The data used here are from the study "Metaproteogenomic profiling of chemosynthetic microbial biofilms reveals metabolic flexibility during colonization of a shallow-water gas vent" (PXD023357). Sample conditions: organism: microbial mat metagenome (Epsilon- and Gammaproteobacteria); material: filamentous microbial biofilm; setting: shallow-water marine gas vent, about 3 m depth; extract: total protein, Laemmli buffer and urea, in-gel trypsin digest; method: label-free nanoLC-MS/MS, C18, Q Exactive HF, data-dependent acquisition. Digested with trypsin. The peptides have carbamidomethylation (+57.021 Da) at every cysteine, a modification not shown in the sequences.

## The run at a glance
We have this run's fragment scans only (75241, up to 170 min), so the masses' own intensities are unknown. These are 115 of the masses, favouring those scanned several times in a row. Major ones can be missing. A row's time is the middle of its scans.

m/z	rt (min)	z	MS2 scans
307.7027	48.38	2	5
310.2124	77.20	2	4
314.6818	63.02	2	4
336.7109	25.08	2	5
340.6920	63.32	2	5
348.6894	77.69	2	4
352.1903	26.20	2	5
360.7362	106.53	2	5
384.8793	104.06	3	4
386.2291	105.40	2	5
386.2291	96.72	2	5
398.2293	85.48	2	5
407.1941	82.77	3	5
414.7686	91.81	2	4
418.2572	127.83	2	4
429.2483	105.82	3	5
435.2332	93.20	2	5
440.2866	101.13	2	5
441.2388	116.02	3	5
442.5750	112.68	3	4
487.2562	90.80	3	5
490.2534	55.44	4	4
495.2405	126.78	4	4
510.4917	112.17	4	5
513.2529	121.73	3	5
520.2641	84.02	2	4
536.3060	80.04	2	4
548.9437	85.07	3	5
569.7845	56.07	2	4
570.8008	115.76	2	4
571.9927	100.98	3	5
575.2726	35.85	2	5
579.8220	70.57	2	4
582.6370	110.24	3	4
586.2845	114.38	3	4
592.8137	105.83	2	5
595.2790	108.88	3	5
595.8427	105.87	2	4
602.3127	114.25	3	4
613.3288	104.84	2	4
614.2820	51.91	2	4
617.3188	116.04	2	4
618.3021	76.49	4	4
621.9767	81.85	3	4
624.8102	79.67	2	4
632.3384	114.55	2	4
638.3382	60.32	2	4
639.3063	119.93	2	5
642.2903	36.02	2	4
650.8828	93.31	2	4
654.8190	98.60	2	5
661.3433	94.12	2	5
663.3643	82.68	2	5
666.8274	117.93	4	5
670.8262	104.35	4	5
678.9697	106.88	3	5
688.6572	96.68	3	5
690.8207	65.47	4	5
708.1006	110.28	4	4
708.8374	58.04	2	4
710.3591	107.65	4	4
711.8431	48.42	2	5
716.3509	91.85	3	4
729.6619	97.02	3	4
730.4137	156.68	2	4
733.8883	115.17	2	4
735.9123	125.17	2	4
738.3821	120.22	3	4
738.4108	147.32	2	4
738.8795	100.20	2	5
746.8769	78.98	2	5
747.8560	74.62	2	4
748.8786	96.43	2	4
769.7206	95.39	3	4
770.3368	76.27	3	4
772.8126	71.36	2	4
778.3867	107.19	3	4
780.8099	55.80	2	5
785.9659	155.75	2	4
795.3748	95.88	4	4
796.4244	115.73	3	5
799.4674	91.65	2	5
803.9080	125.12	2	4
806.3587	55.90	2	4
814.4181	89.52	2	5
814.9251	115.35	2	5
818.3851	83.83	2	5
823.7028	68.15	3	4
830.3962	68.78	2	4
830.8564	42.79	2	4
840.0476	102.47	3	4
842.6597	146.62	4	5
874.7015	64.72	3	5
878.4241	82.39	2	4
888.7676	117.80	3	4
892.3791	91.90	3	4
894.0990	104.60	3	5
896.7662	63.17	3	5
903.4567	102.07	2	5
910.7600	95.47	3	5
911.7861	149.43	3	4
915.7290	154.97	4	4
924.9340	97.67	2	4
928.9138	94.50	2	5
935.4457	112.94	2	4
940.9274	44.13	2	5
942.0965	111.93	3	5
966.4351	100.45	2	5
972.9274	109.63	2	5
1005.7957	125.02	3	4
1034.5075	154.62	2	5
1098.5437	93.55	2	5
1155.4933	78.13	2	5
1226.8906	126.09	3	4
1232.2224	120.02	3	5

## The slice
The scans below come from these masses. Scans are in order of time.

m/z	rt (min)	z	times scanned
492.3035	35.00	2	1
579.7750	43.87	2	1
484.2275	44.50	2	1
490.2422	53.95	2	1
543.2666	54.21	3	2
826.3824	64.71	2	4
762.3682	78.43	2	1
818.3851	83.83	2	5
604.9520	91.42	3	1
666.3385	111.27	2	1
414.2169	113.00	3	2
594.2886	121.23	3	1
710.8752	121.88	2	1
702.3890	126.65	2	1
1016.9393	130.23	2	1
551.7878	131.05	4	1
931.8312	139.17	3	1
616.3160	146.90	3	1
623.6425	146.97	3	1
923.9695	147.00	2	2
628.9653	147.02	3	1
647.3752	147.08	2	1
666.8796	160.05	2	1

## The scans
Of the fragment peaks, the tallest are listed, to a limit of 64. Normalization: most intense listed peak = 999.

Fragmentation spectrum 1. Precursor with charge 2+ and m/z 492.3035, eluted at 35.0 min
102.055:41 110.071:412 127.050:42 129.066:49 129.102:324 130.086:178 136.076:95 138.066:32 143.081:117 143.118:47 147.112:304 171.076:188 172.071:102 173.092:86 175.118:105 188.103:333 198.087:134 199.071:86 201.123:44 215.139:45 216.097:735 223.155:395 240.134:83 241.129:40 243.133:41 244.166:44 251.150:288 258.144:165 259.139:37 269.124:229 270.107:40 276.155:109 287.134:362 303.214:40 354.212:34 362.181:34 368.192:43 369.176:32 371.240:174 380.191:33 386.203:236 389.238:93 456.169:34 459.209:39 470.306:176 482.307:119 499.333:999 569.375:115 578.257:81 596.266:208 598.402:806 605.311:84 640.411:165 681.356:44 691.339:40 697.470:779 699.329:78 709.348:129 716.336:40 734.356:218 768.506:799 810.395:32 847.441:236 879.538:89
Candidate: NTAVVPVRK (prob. 0.99)
Assignments: 499.333 = y(4); 598.402 = y(5); 768.506 = y(7); 697.470 = y(6); 216.097 = b(2); 287.134 = b(3); 188.103 = a(2); 129.102 = y(1)-H2O; 147.112 = y(1); 386.203 = b(4); 269.124 = b(3)-H2O; 130.086 = y(1)-NH3; 198.087 = b(2)-H2O; 482.307 = y(4)-NH3; 199.071 = b(2)-NH3; 173.092 = int(TA); 368.192 = b(4)-H2O; 303.214 = y(2); 270.107 = b(3)-NH3; 259.139 = a(3); 369.176 = b(4)-NH3

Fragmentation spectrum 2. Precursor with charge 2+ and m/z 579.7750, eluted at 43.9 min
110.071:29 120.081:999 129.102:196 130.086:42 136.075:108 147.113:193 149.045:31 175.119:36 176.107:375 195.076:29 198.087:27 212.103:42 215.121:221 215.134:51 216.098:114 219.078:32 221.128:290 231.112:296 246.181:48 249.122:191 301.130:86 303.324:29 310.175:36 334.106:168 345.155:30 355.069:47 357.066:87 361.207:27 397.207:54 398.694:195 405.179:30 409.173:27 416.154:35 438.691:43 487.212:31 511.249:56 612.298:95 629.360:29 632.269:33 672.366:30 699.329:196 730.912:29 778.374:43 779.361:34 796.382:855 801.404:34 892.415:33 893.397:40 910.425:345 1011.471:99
Candidate: FTNPSTNSYK (prob. 0.99)
Assignments: 120.081 = imm. F; 796.382 = y(7); 910.425 = y(8); 231.112 = b(2)-H2O; 221.128 = a(2); 699.329 = y(6); 129.102 = y(1)-H2O; 398.694 = y(7)^2+; 147.113 = y(1); 249.122 = b(2); 216.098 = int(TN); 136.075 = imm. Y; 1011.471 = y(9); 612.298 = y(5); 511.249 = y(4); 397.207 = y(3); 778.374 = y(7)-H2O; 130.086 = y(1)-NH3; 212.103 = int(NP); 893.397 = y(8)-NH3; 310.175 = y(2); 779.361 = y(7)-NH3; 892.415 = y(8)-H2O; 487.212 = int(PSTNS); 345.155 = b(3)-H2O; 198.087 = int(TN-H2O)

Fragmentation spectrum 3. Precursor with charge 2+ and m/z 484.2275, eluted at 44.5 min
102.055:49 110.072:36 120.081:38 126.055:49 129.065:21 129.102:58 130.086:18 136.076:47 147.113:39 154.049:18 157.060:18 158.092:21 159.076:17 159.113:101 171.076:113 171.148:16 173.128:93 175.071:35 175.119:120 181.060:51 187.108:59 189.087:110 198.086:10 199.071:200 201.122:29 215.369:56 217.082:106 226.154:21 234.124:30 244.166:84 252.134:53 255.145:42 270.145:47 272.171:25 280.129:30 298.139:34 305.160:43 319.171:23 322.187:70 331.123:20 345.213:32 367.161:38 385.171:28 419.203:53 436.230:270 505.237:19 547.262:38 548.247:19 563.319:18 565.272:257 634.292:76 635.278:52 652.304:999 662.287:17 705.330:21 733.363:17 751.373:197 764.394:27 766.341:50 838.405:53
Candidate: ESVSENFR (prob. 0.99)
Assignments: 652.304 = y(5); 436.230 = y(3); 565.272 = y(4); 199.071 = b(2)-H2O; 751.373 = y(6); 175.119 = y(1); 189.087 = a(2); 217.082 = b(2); 159.113 = int(SV-CO); 634.292 = y(5)-H2O; 322.187 = y(2); 187.108 = int(SV); 838.405 = y(7); 419.203 = y(3)-NH3; 635.278 = y(5)-NH3; 102.055 = a(1); 305.160 = y(2)-NH3; 547.262 = y(4)-H2O; 120.081 = imm. F; 298.139 = b(3)-H2O; 385.171 = b(4)-H2O; 158.092 = y(1)-NH3; 331.123 = int(SEN); 548.247 = y(4)-NH3; 733.363 = y(6)-H2O

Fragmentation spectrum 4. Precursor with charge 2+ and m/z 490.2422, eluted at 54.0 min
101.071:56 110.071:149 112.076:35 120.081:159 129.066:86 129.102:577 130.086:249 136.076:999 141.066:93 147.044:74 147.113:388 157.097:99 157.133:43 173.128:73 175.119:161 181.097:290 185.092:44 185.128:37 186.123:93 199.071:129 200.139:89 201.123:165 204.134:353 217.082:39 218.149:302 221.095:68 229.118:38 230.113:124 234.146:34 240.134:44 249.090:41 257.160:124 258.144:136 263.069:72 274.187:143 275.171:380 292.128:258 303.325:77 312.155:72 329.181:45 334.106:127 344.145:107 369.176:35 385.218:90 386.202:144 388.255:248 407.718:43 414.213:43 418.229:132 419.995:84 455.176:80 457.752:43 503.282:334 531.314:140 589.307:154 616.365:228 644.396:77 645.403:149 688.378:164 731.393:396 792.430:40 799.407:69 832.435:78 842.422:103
Candidate: M[Oxidation]TDLDLAGK (prob. 0.90); alternatively M[Oxidation]TDIDLAGK (prob. 0.10)
Leucine and isoleucine cannot be told apart here.
Assignments, assuming the first: 129.102 = y(1)-H2O; 731.393 = y(7); 147.113 = y(1); 275.171 = y(3); 204.134 = y(2); 503.282 = y(5); 130.086 = y(1)-NH3; 388.255 = y(4); 616.365 = y(6); 258.144 = y(3)-NH3; 257.160 = y(3)-H2O; 344.145 = int(DLD); 186.123 = y(2)-H2O; 832.435 = y(8); 221.095 = a(2); 185.092 = b(2)-CH4SO; 407.718 = y(8)-H2O^2+; 249.090 = b(2)

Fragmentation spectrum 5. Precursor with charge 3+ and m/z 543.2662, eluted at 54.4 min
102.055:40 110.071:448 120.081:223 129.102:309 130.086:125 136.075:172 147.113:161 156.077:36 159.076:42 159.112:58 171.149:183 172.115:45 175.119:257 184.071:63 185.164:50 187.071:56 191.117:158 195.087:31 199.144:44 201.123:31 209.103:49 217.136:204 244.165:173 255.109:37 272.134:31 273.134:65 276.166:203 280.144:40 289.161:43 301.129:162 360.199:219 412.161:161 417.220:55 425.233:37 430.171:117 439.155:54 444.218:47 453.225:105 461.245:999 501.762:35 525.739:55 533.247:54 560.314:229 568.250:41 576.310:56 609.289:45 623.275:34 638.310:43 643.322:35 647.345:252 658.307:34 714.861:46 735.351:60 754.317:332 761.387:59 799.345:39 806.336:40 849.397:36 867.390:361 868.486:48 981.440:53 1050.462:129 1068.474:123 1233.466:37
Candidate: MIAHN[Deamidated]GEINSVTANR (prob. 0.98)
Assignments: 461.245 = y(4); 110.071 = imm. H; 754.317 = b(7); 175.119 = y(1); 647.345 = y(6); 560.314 = y(5); 360.199 = y(3); 217.136 = a(2); 1050.462 = b(10)-H2O; 1068.474 = b(10); 453.225 = b(4); 761.387 = y(7); 187.071 = int(GE); 525.739 = b(10)-H2O^2+; 439.155 = int(HN[Deamidated]GE); 981.440 = b(9); 209.103 = int(AH); 444.218 = y(4)-NH3; 289.161 = y(2); 159.076 = int(GE-CO); 568.250 = b(5); 102.055 = imm. E; 425.233 = a(4); 849.397 = b(8)-H2O; 201.123 = int(VT); 272.134 = y(2)-NH3

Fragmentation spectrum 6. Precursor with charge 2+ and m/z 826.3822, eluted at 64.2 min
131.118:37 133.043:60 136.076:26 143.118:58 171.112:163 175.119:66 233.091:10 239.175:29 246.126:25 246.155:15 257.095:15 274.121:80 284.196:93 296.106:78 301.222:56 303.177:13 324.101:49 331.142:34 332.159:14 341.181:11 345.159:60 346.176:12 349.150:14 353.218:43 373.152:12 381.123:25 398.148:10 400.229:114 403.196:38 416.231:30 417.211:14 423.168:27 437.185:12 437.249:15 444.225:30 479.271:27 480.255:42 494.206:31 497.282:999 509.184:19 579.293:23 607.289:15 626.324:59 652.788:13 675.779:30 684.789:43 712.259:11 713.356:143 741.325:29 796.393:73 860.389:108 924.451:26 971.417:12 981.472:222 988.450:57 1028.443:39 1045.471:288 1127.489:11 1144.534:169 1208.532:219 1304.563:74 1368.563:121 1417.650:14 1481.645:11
Candidate: VALCYGQM[Oxidation]SEPPGAR (prob. 0.99)
Assignments: 497.282 = y(5); 1045.471 = y(10); 981.472 = y(10)-CH4SO; 1208.532 = y(11); 1144.534 = y(11)-CH4SO; 171.112 = b(2); 713.356 = y(7); 1368.563 = y(12); 400.229 = y(4); 860.389 = y(8); 284.196 = b(3); 274.121 = int(LC); 296.106 = int(CY-CO); 1304.563 = y(12)-CH4SO; 796.393 = y(8)-CH4SO; 175.119 = y(1); 345.159 = int(ALC); 133.043 = imm. C(cam); 626.324 = y(6); 143.118 = a(2); 988.450 = y(9); 324.101 = int(CY); 684.789 = y(12)^2+; 480.255 = y(5)-NH3; 1028.443 = y(10)-NH3; 494.206 = int(LCYG); 675.779 = y(12)-H2O^2+; 416.231 = a(4); 444.225 = b(4); 741.325 = y(13)^2+; 136.076 = imm. Y; 924.451 = y(9)-CH4SO; 381.123 = int(CYG); 246.126 = int(LC-CO); 579.293 = a(5); 246.155 = y(2); 607.289 = b(5); 349.150 = int(YGQ); 1417.650 = y(13)-CH4SO; 303.177 = y(3); 652.788 = y(12)-CH4SO^2+; 971.417 = y(9)-NH3; 437.185 = int(LCY); 1481.645 = y(13)

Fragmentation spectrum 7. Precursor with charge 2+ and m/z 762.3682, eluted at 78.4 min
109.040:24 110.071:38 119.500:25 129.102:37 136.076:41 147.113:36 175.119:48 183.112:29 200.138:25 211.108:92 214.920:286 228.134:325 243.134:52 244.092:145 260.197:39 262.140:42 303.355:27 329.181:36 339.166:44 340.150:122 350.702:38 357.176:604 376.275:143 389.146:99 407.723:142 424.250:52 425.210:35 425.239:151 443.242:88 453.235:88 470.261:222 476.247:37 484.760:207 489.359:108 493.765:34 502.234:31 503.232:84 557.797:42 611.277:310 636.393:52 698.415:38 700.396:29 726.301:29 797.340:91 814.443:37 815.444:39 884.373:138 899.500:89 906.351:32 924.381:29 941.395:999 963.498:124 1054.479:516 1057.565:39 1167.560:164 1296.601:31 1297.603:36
Candidate: LNELIGSADGESYR (prob. 0.99)
Assignments: 941.395 = y(9); 357.176 = b(3); 1054.479 = y(10); 228.134 = b(2); 611.277 = y(5); 470.261 = b(4); 1167.560 = y(11); 244.092 = int(NE); 884.373 = y(8); 340.150 = b(3)-NH3; 211.108 = b(2)-NH3; 797.340 = y(7); 453.235 = b(4)-NH3; 243.134 = int(EL); 175.119 = y(1); 339.166 = b(3)-H2O; 136.076 = imm. Y; 329.181 = a(3); 1297.603 = y(12) isotope; 425.210 = y(3); 1296.601 = y(12); 726.301 = y(6); 200.138 = a(2)

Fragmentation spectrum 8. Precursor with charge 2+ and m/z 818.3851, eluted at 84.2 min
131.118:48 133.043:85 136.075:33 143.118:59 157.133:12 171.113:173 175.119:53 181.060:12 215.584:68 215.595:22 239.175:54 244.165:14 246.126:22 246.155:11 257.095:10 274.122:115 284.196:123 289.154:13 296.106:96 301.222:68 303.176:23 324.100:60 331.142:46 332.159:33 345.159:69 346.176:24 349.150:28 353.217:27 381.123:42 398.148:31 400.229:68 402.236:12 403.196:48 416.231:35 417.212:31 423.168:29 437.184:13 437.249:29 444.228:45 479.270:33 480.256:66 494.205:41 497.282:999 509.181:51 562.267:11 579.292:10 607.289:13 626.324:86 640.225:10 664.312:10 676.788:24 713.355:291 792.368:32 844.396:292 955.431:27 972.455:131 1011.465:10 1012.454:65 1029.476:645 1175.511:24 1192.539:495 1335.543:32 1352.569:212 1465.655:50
Compared with scan 6, the neutral mass is about 15.99 Da lighter. Shared peaks include that scan's b(5), y(1), y(2), y(3), y(4), y(5), y(6) and y(7). Shifted by that mass: that scan's y(8) to 844.396, y(9) to 972.455, y(10) to 1029.476, y(11) to 1192.539, y(12) to 1352.569.
Candidate: VALCYGQMSEPPGAR (prob. 0.99)
Assignments: 497.282 = y(5); 1029.476 = y(10); 1192.539 = y(11); 844.396 = y(8); 713.355 = y(7); 1352.569 = y(12); 171.113 = b(2); 972.455 = y(9); 284.196 = b(3); 274.122 = int(LC); 296.106 = int(CY-CO); 626.324 = y(6); 133.043 = imm. C(cam); 345.159 = int(ALC); 400.229 = y(4); 480.256 = y(5)-NH3; 1012.454 = y(10)-NH3; 324.100 = int(CY); 143.118 = a(2); 175.119 = y(1); 509.181 = int(CYGQ); 1465.655 = y(13); 444.228 = b(4); 381.123 = int(CYG); 494.205 = int(LCYG); 416.231 = a(4); 136.075 = imm. Y; 1335.543 = y(12)-NH3; 792.368 = b(7); 349.150 = int(YGQ); 955.431 = y(9)-NH3; 676.788 = y(12)^2+; 1175.511 = y(11)-NH3; 303.176 = y(3); 246.126 = int(LC-CO); 437.184 = int(LCY); 607.289 = b(5); 246.155 = y(2); 1011.465 = y(10)-H2O; 664.312 = b(6); 579.292 = a(5)

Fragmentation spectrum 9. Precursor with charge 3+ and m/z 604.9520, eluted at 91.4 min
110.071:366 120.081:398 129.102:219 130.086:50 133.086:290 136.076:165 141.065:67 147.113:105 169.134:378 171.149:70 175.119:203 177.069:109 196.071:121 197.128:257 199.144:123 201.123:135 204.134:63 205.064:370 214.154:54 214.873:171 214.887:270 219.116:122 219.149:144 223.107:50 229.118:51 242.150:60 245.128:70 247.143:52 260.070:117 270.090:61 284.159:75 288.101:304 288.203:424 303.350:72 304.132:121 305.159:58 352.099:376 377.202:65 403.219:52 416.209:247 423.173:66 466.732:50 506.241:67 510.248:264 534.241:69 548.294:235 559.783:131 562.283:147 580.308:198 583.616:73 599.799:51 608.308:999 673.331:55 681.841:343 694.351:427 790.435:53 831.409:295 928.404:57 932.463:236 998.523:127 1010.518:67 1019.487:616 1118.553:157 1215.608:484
Candidate: M[Oxidation]GM[Oxidation]VFPVSTHNYELR (prob. 0.99)
Assignments: 608.308 = y(10)^2+; 1019.487 = y(8); 1215.608 = y(10); 694.351 = y(5); 288.203 = y(2); 120.081 = imm. F; 169.134 = int(PV-CO); 352.099 = b(3); 205.064 = b(2); 110.071 = imm. H; 681.841 = y(11)^2+; 288.101 = b(3)-CH4SO; 831.409 = y(6); 510.248 = y(8)^2+; 197.128 = int(PV); 416.209 = y(6)^2+; 932.463 = y(7); 175.119 = y(1); 580.308 = y(4); 136.076 = imm. Y; 1118.553 = y(9); 219.149 = int(VF-CO); 559.783 = y(9)^2+; 304.132 = int(GM[Oxidation]V); 177.069 = a(2); 284.159 = int(PVS); 583.616 = precursor-CH4SO^3+; 245.128 = int(FP); 534.241 = b(5)-CH4SO; 141.065 = b(2)-CH4SO; 673.331 = y(11)-NH3^2+; 247.143 = int(VF); 599.799 = y(10)-NH3^2+; 466.732 = y(7)^2+

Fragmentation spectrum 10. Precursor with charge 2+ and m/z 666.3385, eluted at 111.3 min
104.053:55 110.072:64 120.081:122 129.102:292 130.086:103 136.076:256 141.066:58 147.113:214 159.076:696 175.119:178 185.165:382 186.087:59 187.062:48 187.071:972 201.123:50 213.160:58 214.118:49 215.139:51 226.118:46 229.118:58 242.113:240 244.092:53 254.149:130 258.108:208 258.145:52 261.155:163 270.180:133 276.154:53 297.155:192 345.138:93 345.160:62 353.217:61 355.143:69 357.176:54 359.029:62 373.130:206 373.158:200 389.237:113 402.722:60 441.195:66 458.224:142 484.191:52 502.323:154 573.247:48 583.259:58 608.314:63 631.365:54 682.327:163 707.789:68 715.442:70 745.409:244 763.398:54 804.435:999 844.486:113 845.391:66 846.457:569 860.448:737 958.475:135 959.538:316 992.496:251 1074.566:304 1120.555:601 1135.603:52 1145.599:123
Candidate: DAADLTNELLEK (prob. 0.99)
Assignments: 187.071 = b(2); 159.076 = a(2); 846.457 = y(7); 959.538 = y(8); 1074.566 = y(9); 129.102 = y(1)-H2O; 745.409 = y(6); 147.113 = y(1); 258.108 = b(3); 373.130 = b(4); 502.323 = y(4); 458.224 = int(LTNE); 1145.599 = y(10); 389.237 = y(3); 130.086 = y(1)-NH3; 345.138 = a(4); 357.176 = int(NEL); 631.365 = y(5); 276.154 = y(2); 258.145 = y(2)-H2O
Probable second peptide in the scan: VIGAGMPVGAFGTR, charge 2, m/z 666.86; its peaks: 175.119 = y(1); 213.160 = b(2); 270.180 = b(3); 608.314 = y(6); 804.435 = y(8); 992.496 = y(10); 1120.555 = y(12)

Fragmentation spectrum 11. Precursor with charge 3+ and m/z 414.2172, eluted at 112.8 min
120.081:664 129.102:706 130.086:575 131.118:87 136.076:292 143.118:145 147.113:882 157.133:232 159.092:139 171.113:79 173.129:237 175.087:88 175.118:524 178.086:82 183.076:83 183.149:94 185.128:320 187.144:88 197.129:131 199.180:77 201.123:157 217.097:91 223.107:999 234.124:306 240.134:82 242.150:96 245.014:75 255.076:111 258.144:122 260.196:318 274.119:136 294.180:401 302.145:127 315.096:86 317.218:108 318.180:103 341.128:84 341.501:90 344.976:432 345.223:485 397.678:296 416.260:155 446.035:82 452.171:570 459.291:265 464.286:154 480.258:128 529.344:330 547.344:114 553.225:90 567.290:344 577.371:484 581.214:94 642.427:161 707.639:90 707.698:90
Candidate: unassigned

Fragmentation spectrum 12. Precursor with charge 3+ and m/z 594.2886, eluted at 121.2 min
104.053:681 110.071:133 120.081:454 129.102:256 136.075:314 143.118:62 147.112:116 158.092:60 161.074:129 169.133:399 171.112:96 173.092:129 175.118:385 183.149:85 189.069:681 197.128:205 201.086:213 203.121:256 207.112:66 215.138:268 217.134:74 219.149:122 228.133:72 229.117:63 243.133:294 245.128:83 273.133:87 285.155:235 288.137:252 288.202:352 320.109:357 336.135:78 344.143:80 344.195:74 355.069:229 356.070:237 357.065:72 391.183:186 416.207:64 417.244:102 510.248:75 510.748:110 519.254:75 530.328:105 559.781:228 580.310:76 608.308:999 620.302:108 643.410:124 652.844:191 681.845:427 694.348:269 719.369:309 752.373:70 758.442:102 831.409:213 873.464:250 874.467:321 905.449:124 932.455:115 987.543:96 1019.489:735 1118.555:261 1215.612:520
Against scan 9, the neutral mass is about 31.99 Da lighter. The peaks in common include that scan's y(7), y(8), y(8)^2+, y(9), y(9)^2+, y(10), y(10)^2+ and y(11)^2+. Shifted by that mass: that scan's b(3) to 320.109.
Candidate: MGMVFPVSTHNYELR (prob. 0.99)
Assignments: 608.308 = y(10)^2+; 1019.489 = y(8); 104.053 = imm. M; 189.069 = b(2); 1215.612 = y(10); 120.081 = imm. F; 681.845 = y(11)^2+; 169.133 = int(PV-CO); 175.118 = y(1); 320.109 = b(3); 288.202 = y(2); 136.075 = imm. Y; 243.133 = int(EL); 694.348 = y(5); 215.138 = int(EL-CO); 1118.555 = y(9); 288.137 = int(GMV); 559.781 = y(9)^2+; 831.409 = y(6); 197.128 = int(PV); 110.071 = imm. H; 161.074 = a(2); 932.455 = y(7); 417.244 = y(3); 245.128 = int(FP); 580.310 = y(4); 510.248 = y(8)^2+; 217.134 = int(FP-CO); 344.195 = int(VFP); 416.207 = y(6)^2+; 158.092 = y(1)-NH3

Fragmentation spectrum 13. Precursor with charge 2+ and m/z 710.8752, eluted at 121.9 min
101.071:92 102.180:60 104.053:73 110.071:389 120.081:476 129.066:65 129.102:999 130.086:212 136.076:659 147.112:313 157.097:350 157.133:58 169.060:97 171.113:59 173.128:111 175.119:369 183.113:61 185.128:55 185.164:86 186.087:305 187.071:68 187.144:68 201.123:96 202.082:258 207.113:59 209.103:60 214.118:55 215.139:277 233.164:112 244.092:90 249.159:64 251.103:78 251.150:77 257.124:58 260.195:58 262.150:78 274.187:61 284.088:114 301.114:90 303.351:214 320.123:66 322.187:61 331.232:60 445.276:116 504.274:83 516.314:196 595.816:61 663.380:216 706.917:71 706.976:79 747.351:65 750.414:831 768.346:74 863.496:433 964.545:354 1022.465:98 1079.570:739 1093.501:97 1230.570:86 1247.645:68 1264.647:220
Candidate: GVGQDTLSFANALK (prob. 0.99)
Assignments: 129.102 = a(2); 750.414 = y(7); 1079.570 = y(10); 120.081 = imm. F; 863.496 = y(8); 964.545 = y(9); 157.097 = b(2); 147.112 = y(1); 186.087 = int(GQ); 215.139 = int(TL); 1264.647 = y(12); 663.380 = y(6); 130.086 = y(1)-NH3; 516.314 = y(5); 445.276 = y(4); 173.128 = int(LS-CO); 201.123 = int(LS); 101.071 = imm. Q; 301.114 = int(GQD); 244.092 = int(QD); 187.144 = int(TL-CO); 183.113 = int(LS-H2O); 331.232 = y(3); 260.195 = y(2); 257.124 = int(ANA); 157.133 = int(AL-CO); 214.118 = b(3); 185.128 = int(AL)

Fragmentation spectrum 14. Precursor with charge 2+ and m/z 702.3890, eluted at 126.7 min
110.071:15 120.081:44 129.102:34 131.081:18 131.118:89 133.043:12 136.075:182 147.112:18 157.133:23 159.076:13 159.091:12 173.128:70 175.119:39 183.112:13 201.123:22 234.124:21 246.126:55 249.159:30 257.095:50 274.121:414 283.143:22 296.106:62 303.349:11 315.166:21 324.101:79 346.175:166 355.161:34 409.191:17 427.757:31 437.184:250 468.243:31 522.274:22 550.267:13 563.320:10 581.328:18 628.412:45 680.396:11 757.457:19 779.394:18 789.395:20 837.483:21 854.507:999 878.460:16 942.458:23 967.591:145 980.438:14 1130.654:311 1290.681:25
Candidate: ICYIPEQIIVR (prob. 0.99)
Assignments: 854.507 = y(7); 274.121 = b(2); 1130.654 = y(9); 437.184 = b(3); 136.075 = imm. Y; 967.591 = y(8); 324.101 = int(CY); 296.106 = int(CY-CO); 246.126 = a(2); 628.412 = y(5); 175.119 = y(1); 355.161 = int(PEQ); 468.243 = int(IPEQ); 427.757 = y(7)^2+; 1290.681 = y(10); 522.274 = a(4); 837.483 = y(7)-NH3; 757.457 = y(6); 581.328 = int(PEQII); 409.191 = a(3); 550.267 = b(4); 133.043 = imm. C(cam); 680.396 = int(PEQIIV)

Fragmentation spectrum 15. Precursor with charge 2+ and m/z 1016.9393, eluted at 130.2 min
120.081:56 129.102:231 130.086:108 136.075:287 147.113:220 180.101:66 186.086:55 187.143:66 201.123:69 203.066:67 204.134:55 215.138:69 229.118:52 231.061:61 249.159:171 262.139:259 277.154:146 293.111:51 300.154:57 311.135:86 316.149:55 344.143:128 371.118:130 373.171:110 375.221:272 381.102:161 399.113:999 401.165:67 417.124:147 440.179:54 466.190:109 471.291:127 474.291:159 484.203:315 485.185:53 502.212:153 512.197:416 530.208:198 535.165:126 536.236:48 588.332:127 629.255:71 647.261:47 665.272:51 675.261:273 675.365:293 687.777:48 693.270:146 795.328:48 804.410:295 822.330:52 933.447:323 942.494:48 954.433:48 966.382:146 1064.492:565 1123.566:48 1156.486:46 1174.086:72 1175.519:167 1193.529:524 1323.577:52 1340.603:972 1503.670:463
Candidate: EGN[Deamidated]DLYFEMEESNVLDK (prob. 0.95)
Assignments: 399.113 = b(4)-H2O; 1340.603 = y(11); 1064.492 = y(9); 1193.529 = y(10); 1503.670 = y(12); 512.197 = b(5)-H2O; 933.447 = y(8); 804.410 = y(7); 675.365 = y(6); 136.075 = imm. Y; 675.261 = b(6)-H2O; 375.221 = y(3); 262.139 = y(2); 129.102 = y(1)-H2O; 147.113 = y(1); 530.208 = b(5); 249.159 = int(LY-CO); 1175.519 = y(10)-H2O; 474.291 = y(4); 502.212 = a(5); 417.124 = b(4); 277.154 = int(LY); 693.270 = b(6); 344.143 = int(N[Deamidated]DL); 588.332 = y(5); 130.086 = y(1)-NH3; 201.123 = int(DL-CO); 203.066 = int(N[Deamidated]D-CO); 401.165 = int(GN[Deamidated]DL); 231.061 = int(N[Deamidated]D); 120.081 = imm. F; 440.179 = int(YFE); 229.118 = int(DL); 822.330 = b(7)-H2O; 1323.577 = y(11)-NH3; 665.272 = a(6)

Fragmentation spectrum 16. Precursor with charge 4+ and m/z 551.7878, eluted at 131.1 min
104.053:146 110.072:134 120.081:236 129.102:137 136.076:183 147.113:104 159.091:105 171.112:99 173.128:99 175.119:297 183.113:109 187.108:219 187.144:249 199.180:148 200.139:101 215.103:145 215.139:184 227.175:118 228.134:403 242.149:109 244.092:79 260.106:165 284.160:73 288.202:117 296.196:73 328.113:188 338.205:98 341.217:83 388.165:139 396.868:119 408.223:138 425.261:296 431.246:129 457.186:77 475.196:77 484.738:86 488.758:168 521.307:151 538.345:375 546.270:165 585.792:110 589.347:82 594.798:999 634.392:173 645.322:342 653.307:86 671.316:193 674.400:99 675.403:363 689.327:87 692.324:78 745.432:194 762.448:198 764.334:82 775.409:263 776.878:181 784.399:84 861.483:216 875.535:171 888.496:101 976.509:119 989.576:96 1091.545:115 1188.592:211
Candidate: GISNSLTITQPDDWHLHLR selected as M+1 (prob. 0.98)
Assignments: 594.798 = y(9)^2+; 538.345 = y(4); 675.403 = y(5); 175.119 = y(1); 425.261 = y(3); 861.483 = y(6); 1188.592 = y(9); 328.113 = int(PDD); 488.758 = y(7)^2+; 546.270 = y(8)^2+; 110.072 = imm. H; 431.246 = y(6)^2+; 976.509 = y(7); 396.868 = y(9)^3+; 288.202 = y(2); 1091.545 = y(8); 585.792 = y(9)-H2O^2+; 159.091 = imm. W; 171.112 = b(2); 338.205 = y(5)^2+; 764.334 = int(PDDWHL)

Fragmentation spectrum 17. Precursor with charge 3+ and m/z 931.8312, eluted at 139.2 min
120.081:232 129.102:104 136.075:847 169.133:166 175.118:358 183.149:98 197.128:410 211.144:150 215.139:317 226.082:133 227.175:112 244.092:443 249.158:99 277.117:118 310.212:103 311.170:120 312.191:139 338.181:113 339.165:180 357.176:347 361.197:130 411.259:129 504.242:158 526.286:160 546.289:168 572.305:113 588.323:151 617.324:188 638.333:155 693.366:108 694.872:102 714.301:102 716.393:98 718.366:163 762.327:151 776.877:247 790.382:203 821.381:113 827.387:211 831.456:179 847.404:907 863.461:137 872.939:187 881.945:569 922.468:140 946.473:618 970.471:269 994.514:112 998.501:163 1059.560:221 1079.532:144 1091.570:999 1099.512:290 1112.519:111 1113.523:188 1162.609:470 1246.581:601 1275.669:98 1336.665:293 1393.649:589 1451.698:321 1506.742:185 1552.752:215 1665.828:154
Candidate: EIPTIYKDTLTQNIAPYITDEVVR selected as M+1 (prob. 0.90)
Assignments: 1091.570 = y(9); 136.075 = imm. Y; 1162.609 = y(10); 175.118 = y(1); 215.139 = a(2); 617.324 = y(5); 831.456 = y(7); 546.289 = y(9)^2+; 718.366 = y(6); 312.191 = a(3); 994.514 = y(8); 693.366 = b(12)-H2O^2+; 1275.669 = b(11)

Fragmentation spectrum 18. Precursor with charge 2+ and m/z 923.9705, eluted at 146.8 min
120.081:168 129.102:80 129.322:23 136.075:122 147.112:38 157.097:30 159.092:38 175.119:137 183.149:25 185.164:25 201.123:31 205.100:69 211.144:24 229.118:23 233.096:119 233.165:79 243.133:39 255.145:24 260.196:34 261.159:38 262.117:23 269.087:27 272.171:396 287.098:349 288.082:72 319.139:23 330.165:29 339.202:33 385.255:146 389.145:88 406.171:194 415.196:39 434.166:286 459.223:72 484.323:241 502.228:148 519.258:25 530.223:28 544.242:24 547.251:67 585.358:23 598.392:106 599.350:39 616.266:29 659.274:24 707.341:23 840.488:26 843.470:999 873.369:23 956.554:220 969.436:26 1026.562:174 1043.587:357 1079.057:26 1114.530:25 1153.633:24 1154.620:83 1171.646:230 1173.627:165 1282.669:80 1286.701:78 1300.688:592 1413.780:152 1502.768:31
Candidate: DGNFIEQSLPFDVIPR (prob. 0.99)
Assignments: 843.470 = y(7); 1300.688 = y(11); 272.171 = y(2); 1043.587 = y(9); 287.098 = b(3); 434.166 = b(4); 484.323 = y(4); 1171.646 = y(10); 956.554 = y(8); 406.171 = a(4); 1026.562 = y(9)-NH3; 120.081 = imm. F; 1413.780 = y(12); 385.255 = y(3); 175.119 = y(1); 1154.620 = y(10)-NH3; 1282.669 = y(11)-H2O; 233.165 = int(FI-CO); 459.223 = int(PFDV); 547.251 = b(5); 599.350 = y(5); 243.133 = int(IE); 261.159 = int(FI); 201.123 = int(SL); 530.223 = b(5)-NH3; 269.087 = b(3)-H2O; 519.258 = a(5); 183.149 = int(LP-CO); 255.145 = y(2)-NH3; 211.144 = int(LP); 1153.633 = y(10)-H2O; 873.369 = b(8)-H2O; 319.139 = int(GNF); 262.117 = int(NF)

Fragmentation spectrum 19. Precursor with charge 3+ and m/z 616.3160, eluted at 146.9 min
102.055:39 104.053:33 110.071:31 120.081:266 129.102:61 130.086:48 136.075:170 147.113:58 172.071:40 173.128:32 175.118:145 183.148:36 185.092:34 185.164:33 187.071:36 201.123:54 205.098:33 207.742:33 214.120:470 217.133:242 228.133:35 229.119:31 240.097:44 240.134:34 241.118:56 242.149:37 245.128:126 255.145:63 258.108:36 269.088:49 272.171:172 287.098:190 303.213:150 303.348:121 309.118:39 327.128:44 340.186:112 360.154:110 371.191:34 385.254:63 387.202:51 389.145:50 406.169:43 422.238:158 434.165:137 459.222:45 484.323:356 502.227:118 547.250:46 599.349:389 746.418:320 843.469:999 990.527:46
The same neutral mass as scan 18, in a different charge state and at about the same time. The peaks in common include that scan's b(4), b(5), y(1), y(2), y(3), y(4), y(5) and y(7).
Candidate: DGNFIEQSLPFDVIPR (prob. 0.99)
Assignments: 843.469 = y(7); 599.349 = y(5); 484.323 = y(4); 746.418 = y(6); 120.081 = imm. F; 217.133 = int(PF-CO); 287.098 = b(3); 272.171 = y(2); 422.238 = y(7)^2+; 175.118 = y(1); 434.165 = b(4); 245.128 = int(PF); 360.154 = int(PFD); 255.145 = y(2)-NH3; 385.254 = y(3); 201.123 = int(SL); 269.088 = b(3)-H2O; 547.250 = b(5); 459.222 = int(PFDV); 240.097 = int(EQ-H2O); 406.169 = a(4); 172.071 = int(GN); 102.055 = imm. E; 258.108 = int(EQ); 371.191 = int(IEQ); 173.128 = int(SL-CO)

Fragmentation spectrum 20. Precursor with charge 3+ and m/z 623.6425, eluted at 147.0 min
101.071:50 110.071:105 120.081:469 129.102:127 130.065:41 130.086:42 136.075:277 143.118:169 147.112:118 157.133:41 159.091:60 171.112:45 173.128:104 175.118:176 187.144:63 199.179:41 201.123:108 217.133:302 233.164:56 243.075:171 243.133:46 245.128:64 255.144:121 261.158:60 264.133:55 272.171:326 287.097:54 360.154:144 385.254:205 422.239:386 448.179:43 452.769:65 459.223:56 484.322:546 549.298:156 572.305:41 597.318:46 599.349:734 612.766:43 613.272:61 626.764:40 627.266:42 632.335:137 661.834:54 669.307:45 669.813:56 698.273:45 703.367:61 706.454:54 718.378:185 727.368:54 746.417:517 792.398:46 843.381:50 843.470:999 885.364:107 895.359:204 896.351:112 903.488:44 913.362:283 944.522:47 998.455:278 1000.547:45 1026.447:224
Relative to scan 18, the neutral mass is about 21.98 Da heavier. Recurring here: that scan's b(3), y(1), y(2), y(3), y(4), y(5) and y(7).
Candidate: DGNFIEQSLPFDVIPR plus a sodium ion in place of a proton (+21.982 Da), site not determined (prob. 0.90)
Assignments: 843.470 = y(7); 599.349 = y(5); 484.322 = y(4); 746.417 = y(6); 120.081 = imm. F; 422.239 = y(7)^2+; 272.171 = y(2); 217.133 = int(PF-CO); 913.362 = b(8); 998.455 = a(9); 1026.447 = b(9); 385.254 = y(3); 895.359 = b(8)-H2O; 718.378 = y(12)^2+; 175.118 = y(1); 360.154 = int(PFD); 255.144 = y(2)-NH3; 201.123 = int(SL); 885.364 = a(8); 173.128 = int(SL-CO); 245.128 = int(PF); 261.158 = int(FI); 233.164 = int(FI-CO); 459.223 = int(PFDV); 287.097 = b(3); 661.834 = y(11)^2+; 101.071 = imm. Q; 698.273 = b(6); 572.305 = int(PFDVI)

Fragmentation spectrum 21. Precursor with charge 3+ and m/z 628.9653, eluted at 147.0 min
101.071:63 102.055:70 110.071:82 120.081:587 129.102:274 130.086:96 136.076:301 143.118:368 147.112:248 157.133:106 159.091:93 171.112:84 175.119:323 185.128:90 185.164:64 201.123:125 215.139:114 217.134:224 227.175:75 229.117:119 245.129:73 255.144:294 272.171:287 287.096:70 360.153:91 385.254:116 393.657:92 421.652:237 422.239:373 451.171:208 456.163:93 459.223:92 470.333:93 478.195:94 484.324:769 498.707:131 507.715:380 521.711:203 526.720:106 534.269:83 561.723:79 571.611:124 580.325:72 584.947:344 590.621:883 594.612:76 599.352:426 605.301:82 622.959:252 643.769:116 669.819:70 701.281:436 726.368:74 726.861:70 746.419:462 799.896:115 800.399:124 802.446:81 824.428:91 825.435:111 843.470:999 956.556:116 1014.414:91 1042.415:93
Relative to scan 18, this peptide measures about 37.95 Da heavier. The peaks in common include scan 18's b(3), y(1), y(2), y(3), y(4), y(5), y(7) and y(8).
Candidate: DGNFIEQSLPFDVIPR plus a calcium ion in place of two protons (+37.947 Da), site not determined (prob. 0.90)
Assignments: 843.470 = y(7); 590.621 = y(15)^3+; 484.324 = y(4); 120.081 = imm. F; 746.419 = y(6); 599.352 = y(5); 422.239 = y(7)^2+; 175.119 = y(1); 255.144 = y(2)-NH3; 272.171 = y(2); 622.959 = precursor-H2O^3+; 217.134 = int(PF-CO); 201.123 = int(SL); 571.611 = y(14)^3+; 800.399 = y(13)^2+ isotope; 385.254 = y(3); 956.556 = y(8); 799.896 = y(13)^2+; 1042.415 = b(9); 459.223 = int(PFDV); 360.153 = int(PFD); 1014.414 = a(9); 726.368 = y(12)^2+; 245.129 = int(PF); 287.096 = b(3); 669.819 = y(11)^2+; 101.071 = imm. Q

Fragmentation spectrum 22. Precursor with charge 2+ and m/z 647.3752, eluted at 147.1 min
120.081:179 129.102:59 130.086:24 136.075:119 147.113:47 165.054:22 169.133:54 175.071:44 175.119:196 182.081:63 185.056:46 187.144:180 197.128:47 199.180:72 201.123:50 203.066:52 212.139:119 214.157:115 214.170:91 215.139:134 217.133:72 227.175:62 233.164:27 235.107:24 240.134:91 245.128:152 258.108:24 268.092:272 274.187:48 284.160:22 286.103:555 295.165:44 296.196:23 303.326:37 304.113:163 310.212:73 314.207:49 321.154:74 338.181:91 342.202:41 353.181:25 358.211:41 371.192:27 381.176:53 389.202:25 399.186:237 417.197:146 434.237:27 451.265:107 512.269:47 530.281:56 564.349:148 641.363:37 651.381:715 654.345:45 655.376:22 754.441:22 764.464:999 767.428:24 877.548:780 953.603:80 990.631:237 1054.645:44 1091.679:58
Candidate: DSTLLLSIIYR (prob. 0.99)
Assignments: 764.464 = y(6); 877.548 = y(7); 651.381 = y(5); 286.103 = b(3)-H2O; 399.186 = b(4)-H2O; 990.631 = y(8); 175.119 = y(1); 187.144 = int(TL-CO); 304.113 = b(3); 564.349 = y(4); 417.197 = b(4); 215.139 = int(TL); 136.075 = imm. Y; 451.265 = y(3); 338.181 = y(2); 321.154 = y(2)-NH3; 199.180 = int(LL-CO); 227.175 = int(LL); 1091.679 = y(9); 530.281 = b(5); 203.066 = b(2); 201.123 = int(LS); 314.207 = int(LLS); 197.128 = int(TL-H2O); 512.269 = b(5)-H2O; 185.056 = b(2)-H2O; 175.071 = a(2); 434.237 = y(3)-NH3; 389.202 = a(4); 296.196 = int(LLS-H2O)

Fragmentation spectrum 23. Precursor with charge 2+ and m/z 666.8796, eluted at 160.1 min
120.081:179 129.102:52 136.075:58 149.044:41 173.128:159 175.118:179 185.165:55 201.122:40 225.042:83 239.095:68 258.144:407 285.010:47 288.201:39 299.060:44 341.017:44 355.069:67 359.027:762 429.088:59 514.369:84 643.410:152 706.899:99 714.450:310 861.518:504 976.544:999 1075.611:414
Candidate: SGLVDFAELLLR (prob. 0.99)
Assignments: 976.544 = y(8); 861.518 = y(7); 1075.611 = y(9); 258.144 = b(3); 714.450 = y(6); 175.118 = y(1); 120.081 = imm. F; 643.410 = y(5); 514.369 = y(4); 288.201 = y(2)

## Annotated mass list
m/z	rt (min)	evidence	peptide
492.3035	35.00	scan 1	NTAVVPVRK
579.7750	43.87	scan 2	FTNPSTNSYK
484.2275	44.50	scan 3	ESVSENFR
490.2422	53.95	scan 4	M[Oxidation]TDLDLAGK
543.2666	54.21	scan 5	MIAHN[Deamidated]GEINSVTANR
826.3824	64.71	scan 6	VALCYGQM[Oxidation]SEPPGAR
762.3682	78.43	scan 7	LNELIGSADGESYR
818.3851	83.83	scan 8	VALCYGQMSEPPGAR
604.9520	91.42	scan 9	M[Oxidation]GM[Oxidation]VFPVSTHNYELR
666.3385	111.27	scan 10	DAADLTNELLEK
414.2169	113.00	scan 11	unlabelled
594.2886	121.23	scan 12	MGMVFPVSTHNYELR
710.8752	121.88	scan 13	GVGQDTLSFANALK
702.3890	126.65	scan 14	ICYIPEQIIVR
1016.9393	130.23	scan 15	EGN[Deamidated]DLYFEMEESNVLDK
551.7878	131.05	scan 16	GISNSLTITQPDDWHLHLR selected as M+1
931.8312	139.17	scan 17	EIPTIYKDTLTQNIAPYITDEVVR selected as M+1
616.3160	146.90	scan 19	DGNFIEQSLPFDVIPR
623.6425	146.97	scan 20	DGNFIEQSLPFDVIPR with a sodium ion in place of a proton (+21.982 Da); the site is not settled
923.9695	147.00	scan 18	DGNFIEQSLPFDVIPR
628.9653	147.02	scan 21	DGNFIEQSLPFDVIPR with a calcium ion in place of two protons (+37.947 Da) (unlocalised)
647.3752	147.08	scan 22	DSTLLLSIIYR
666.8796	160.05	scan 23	SGLVDFAELLLR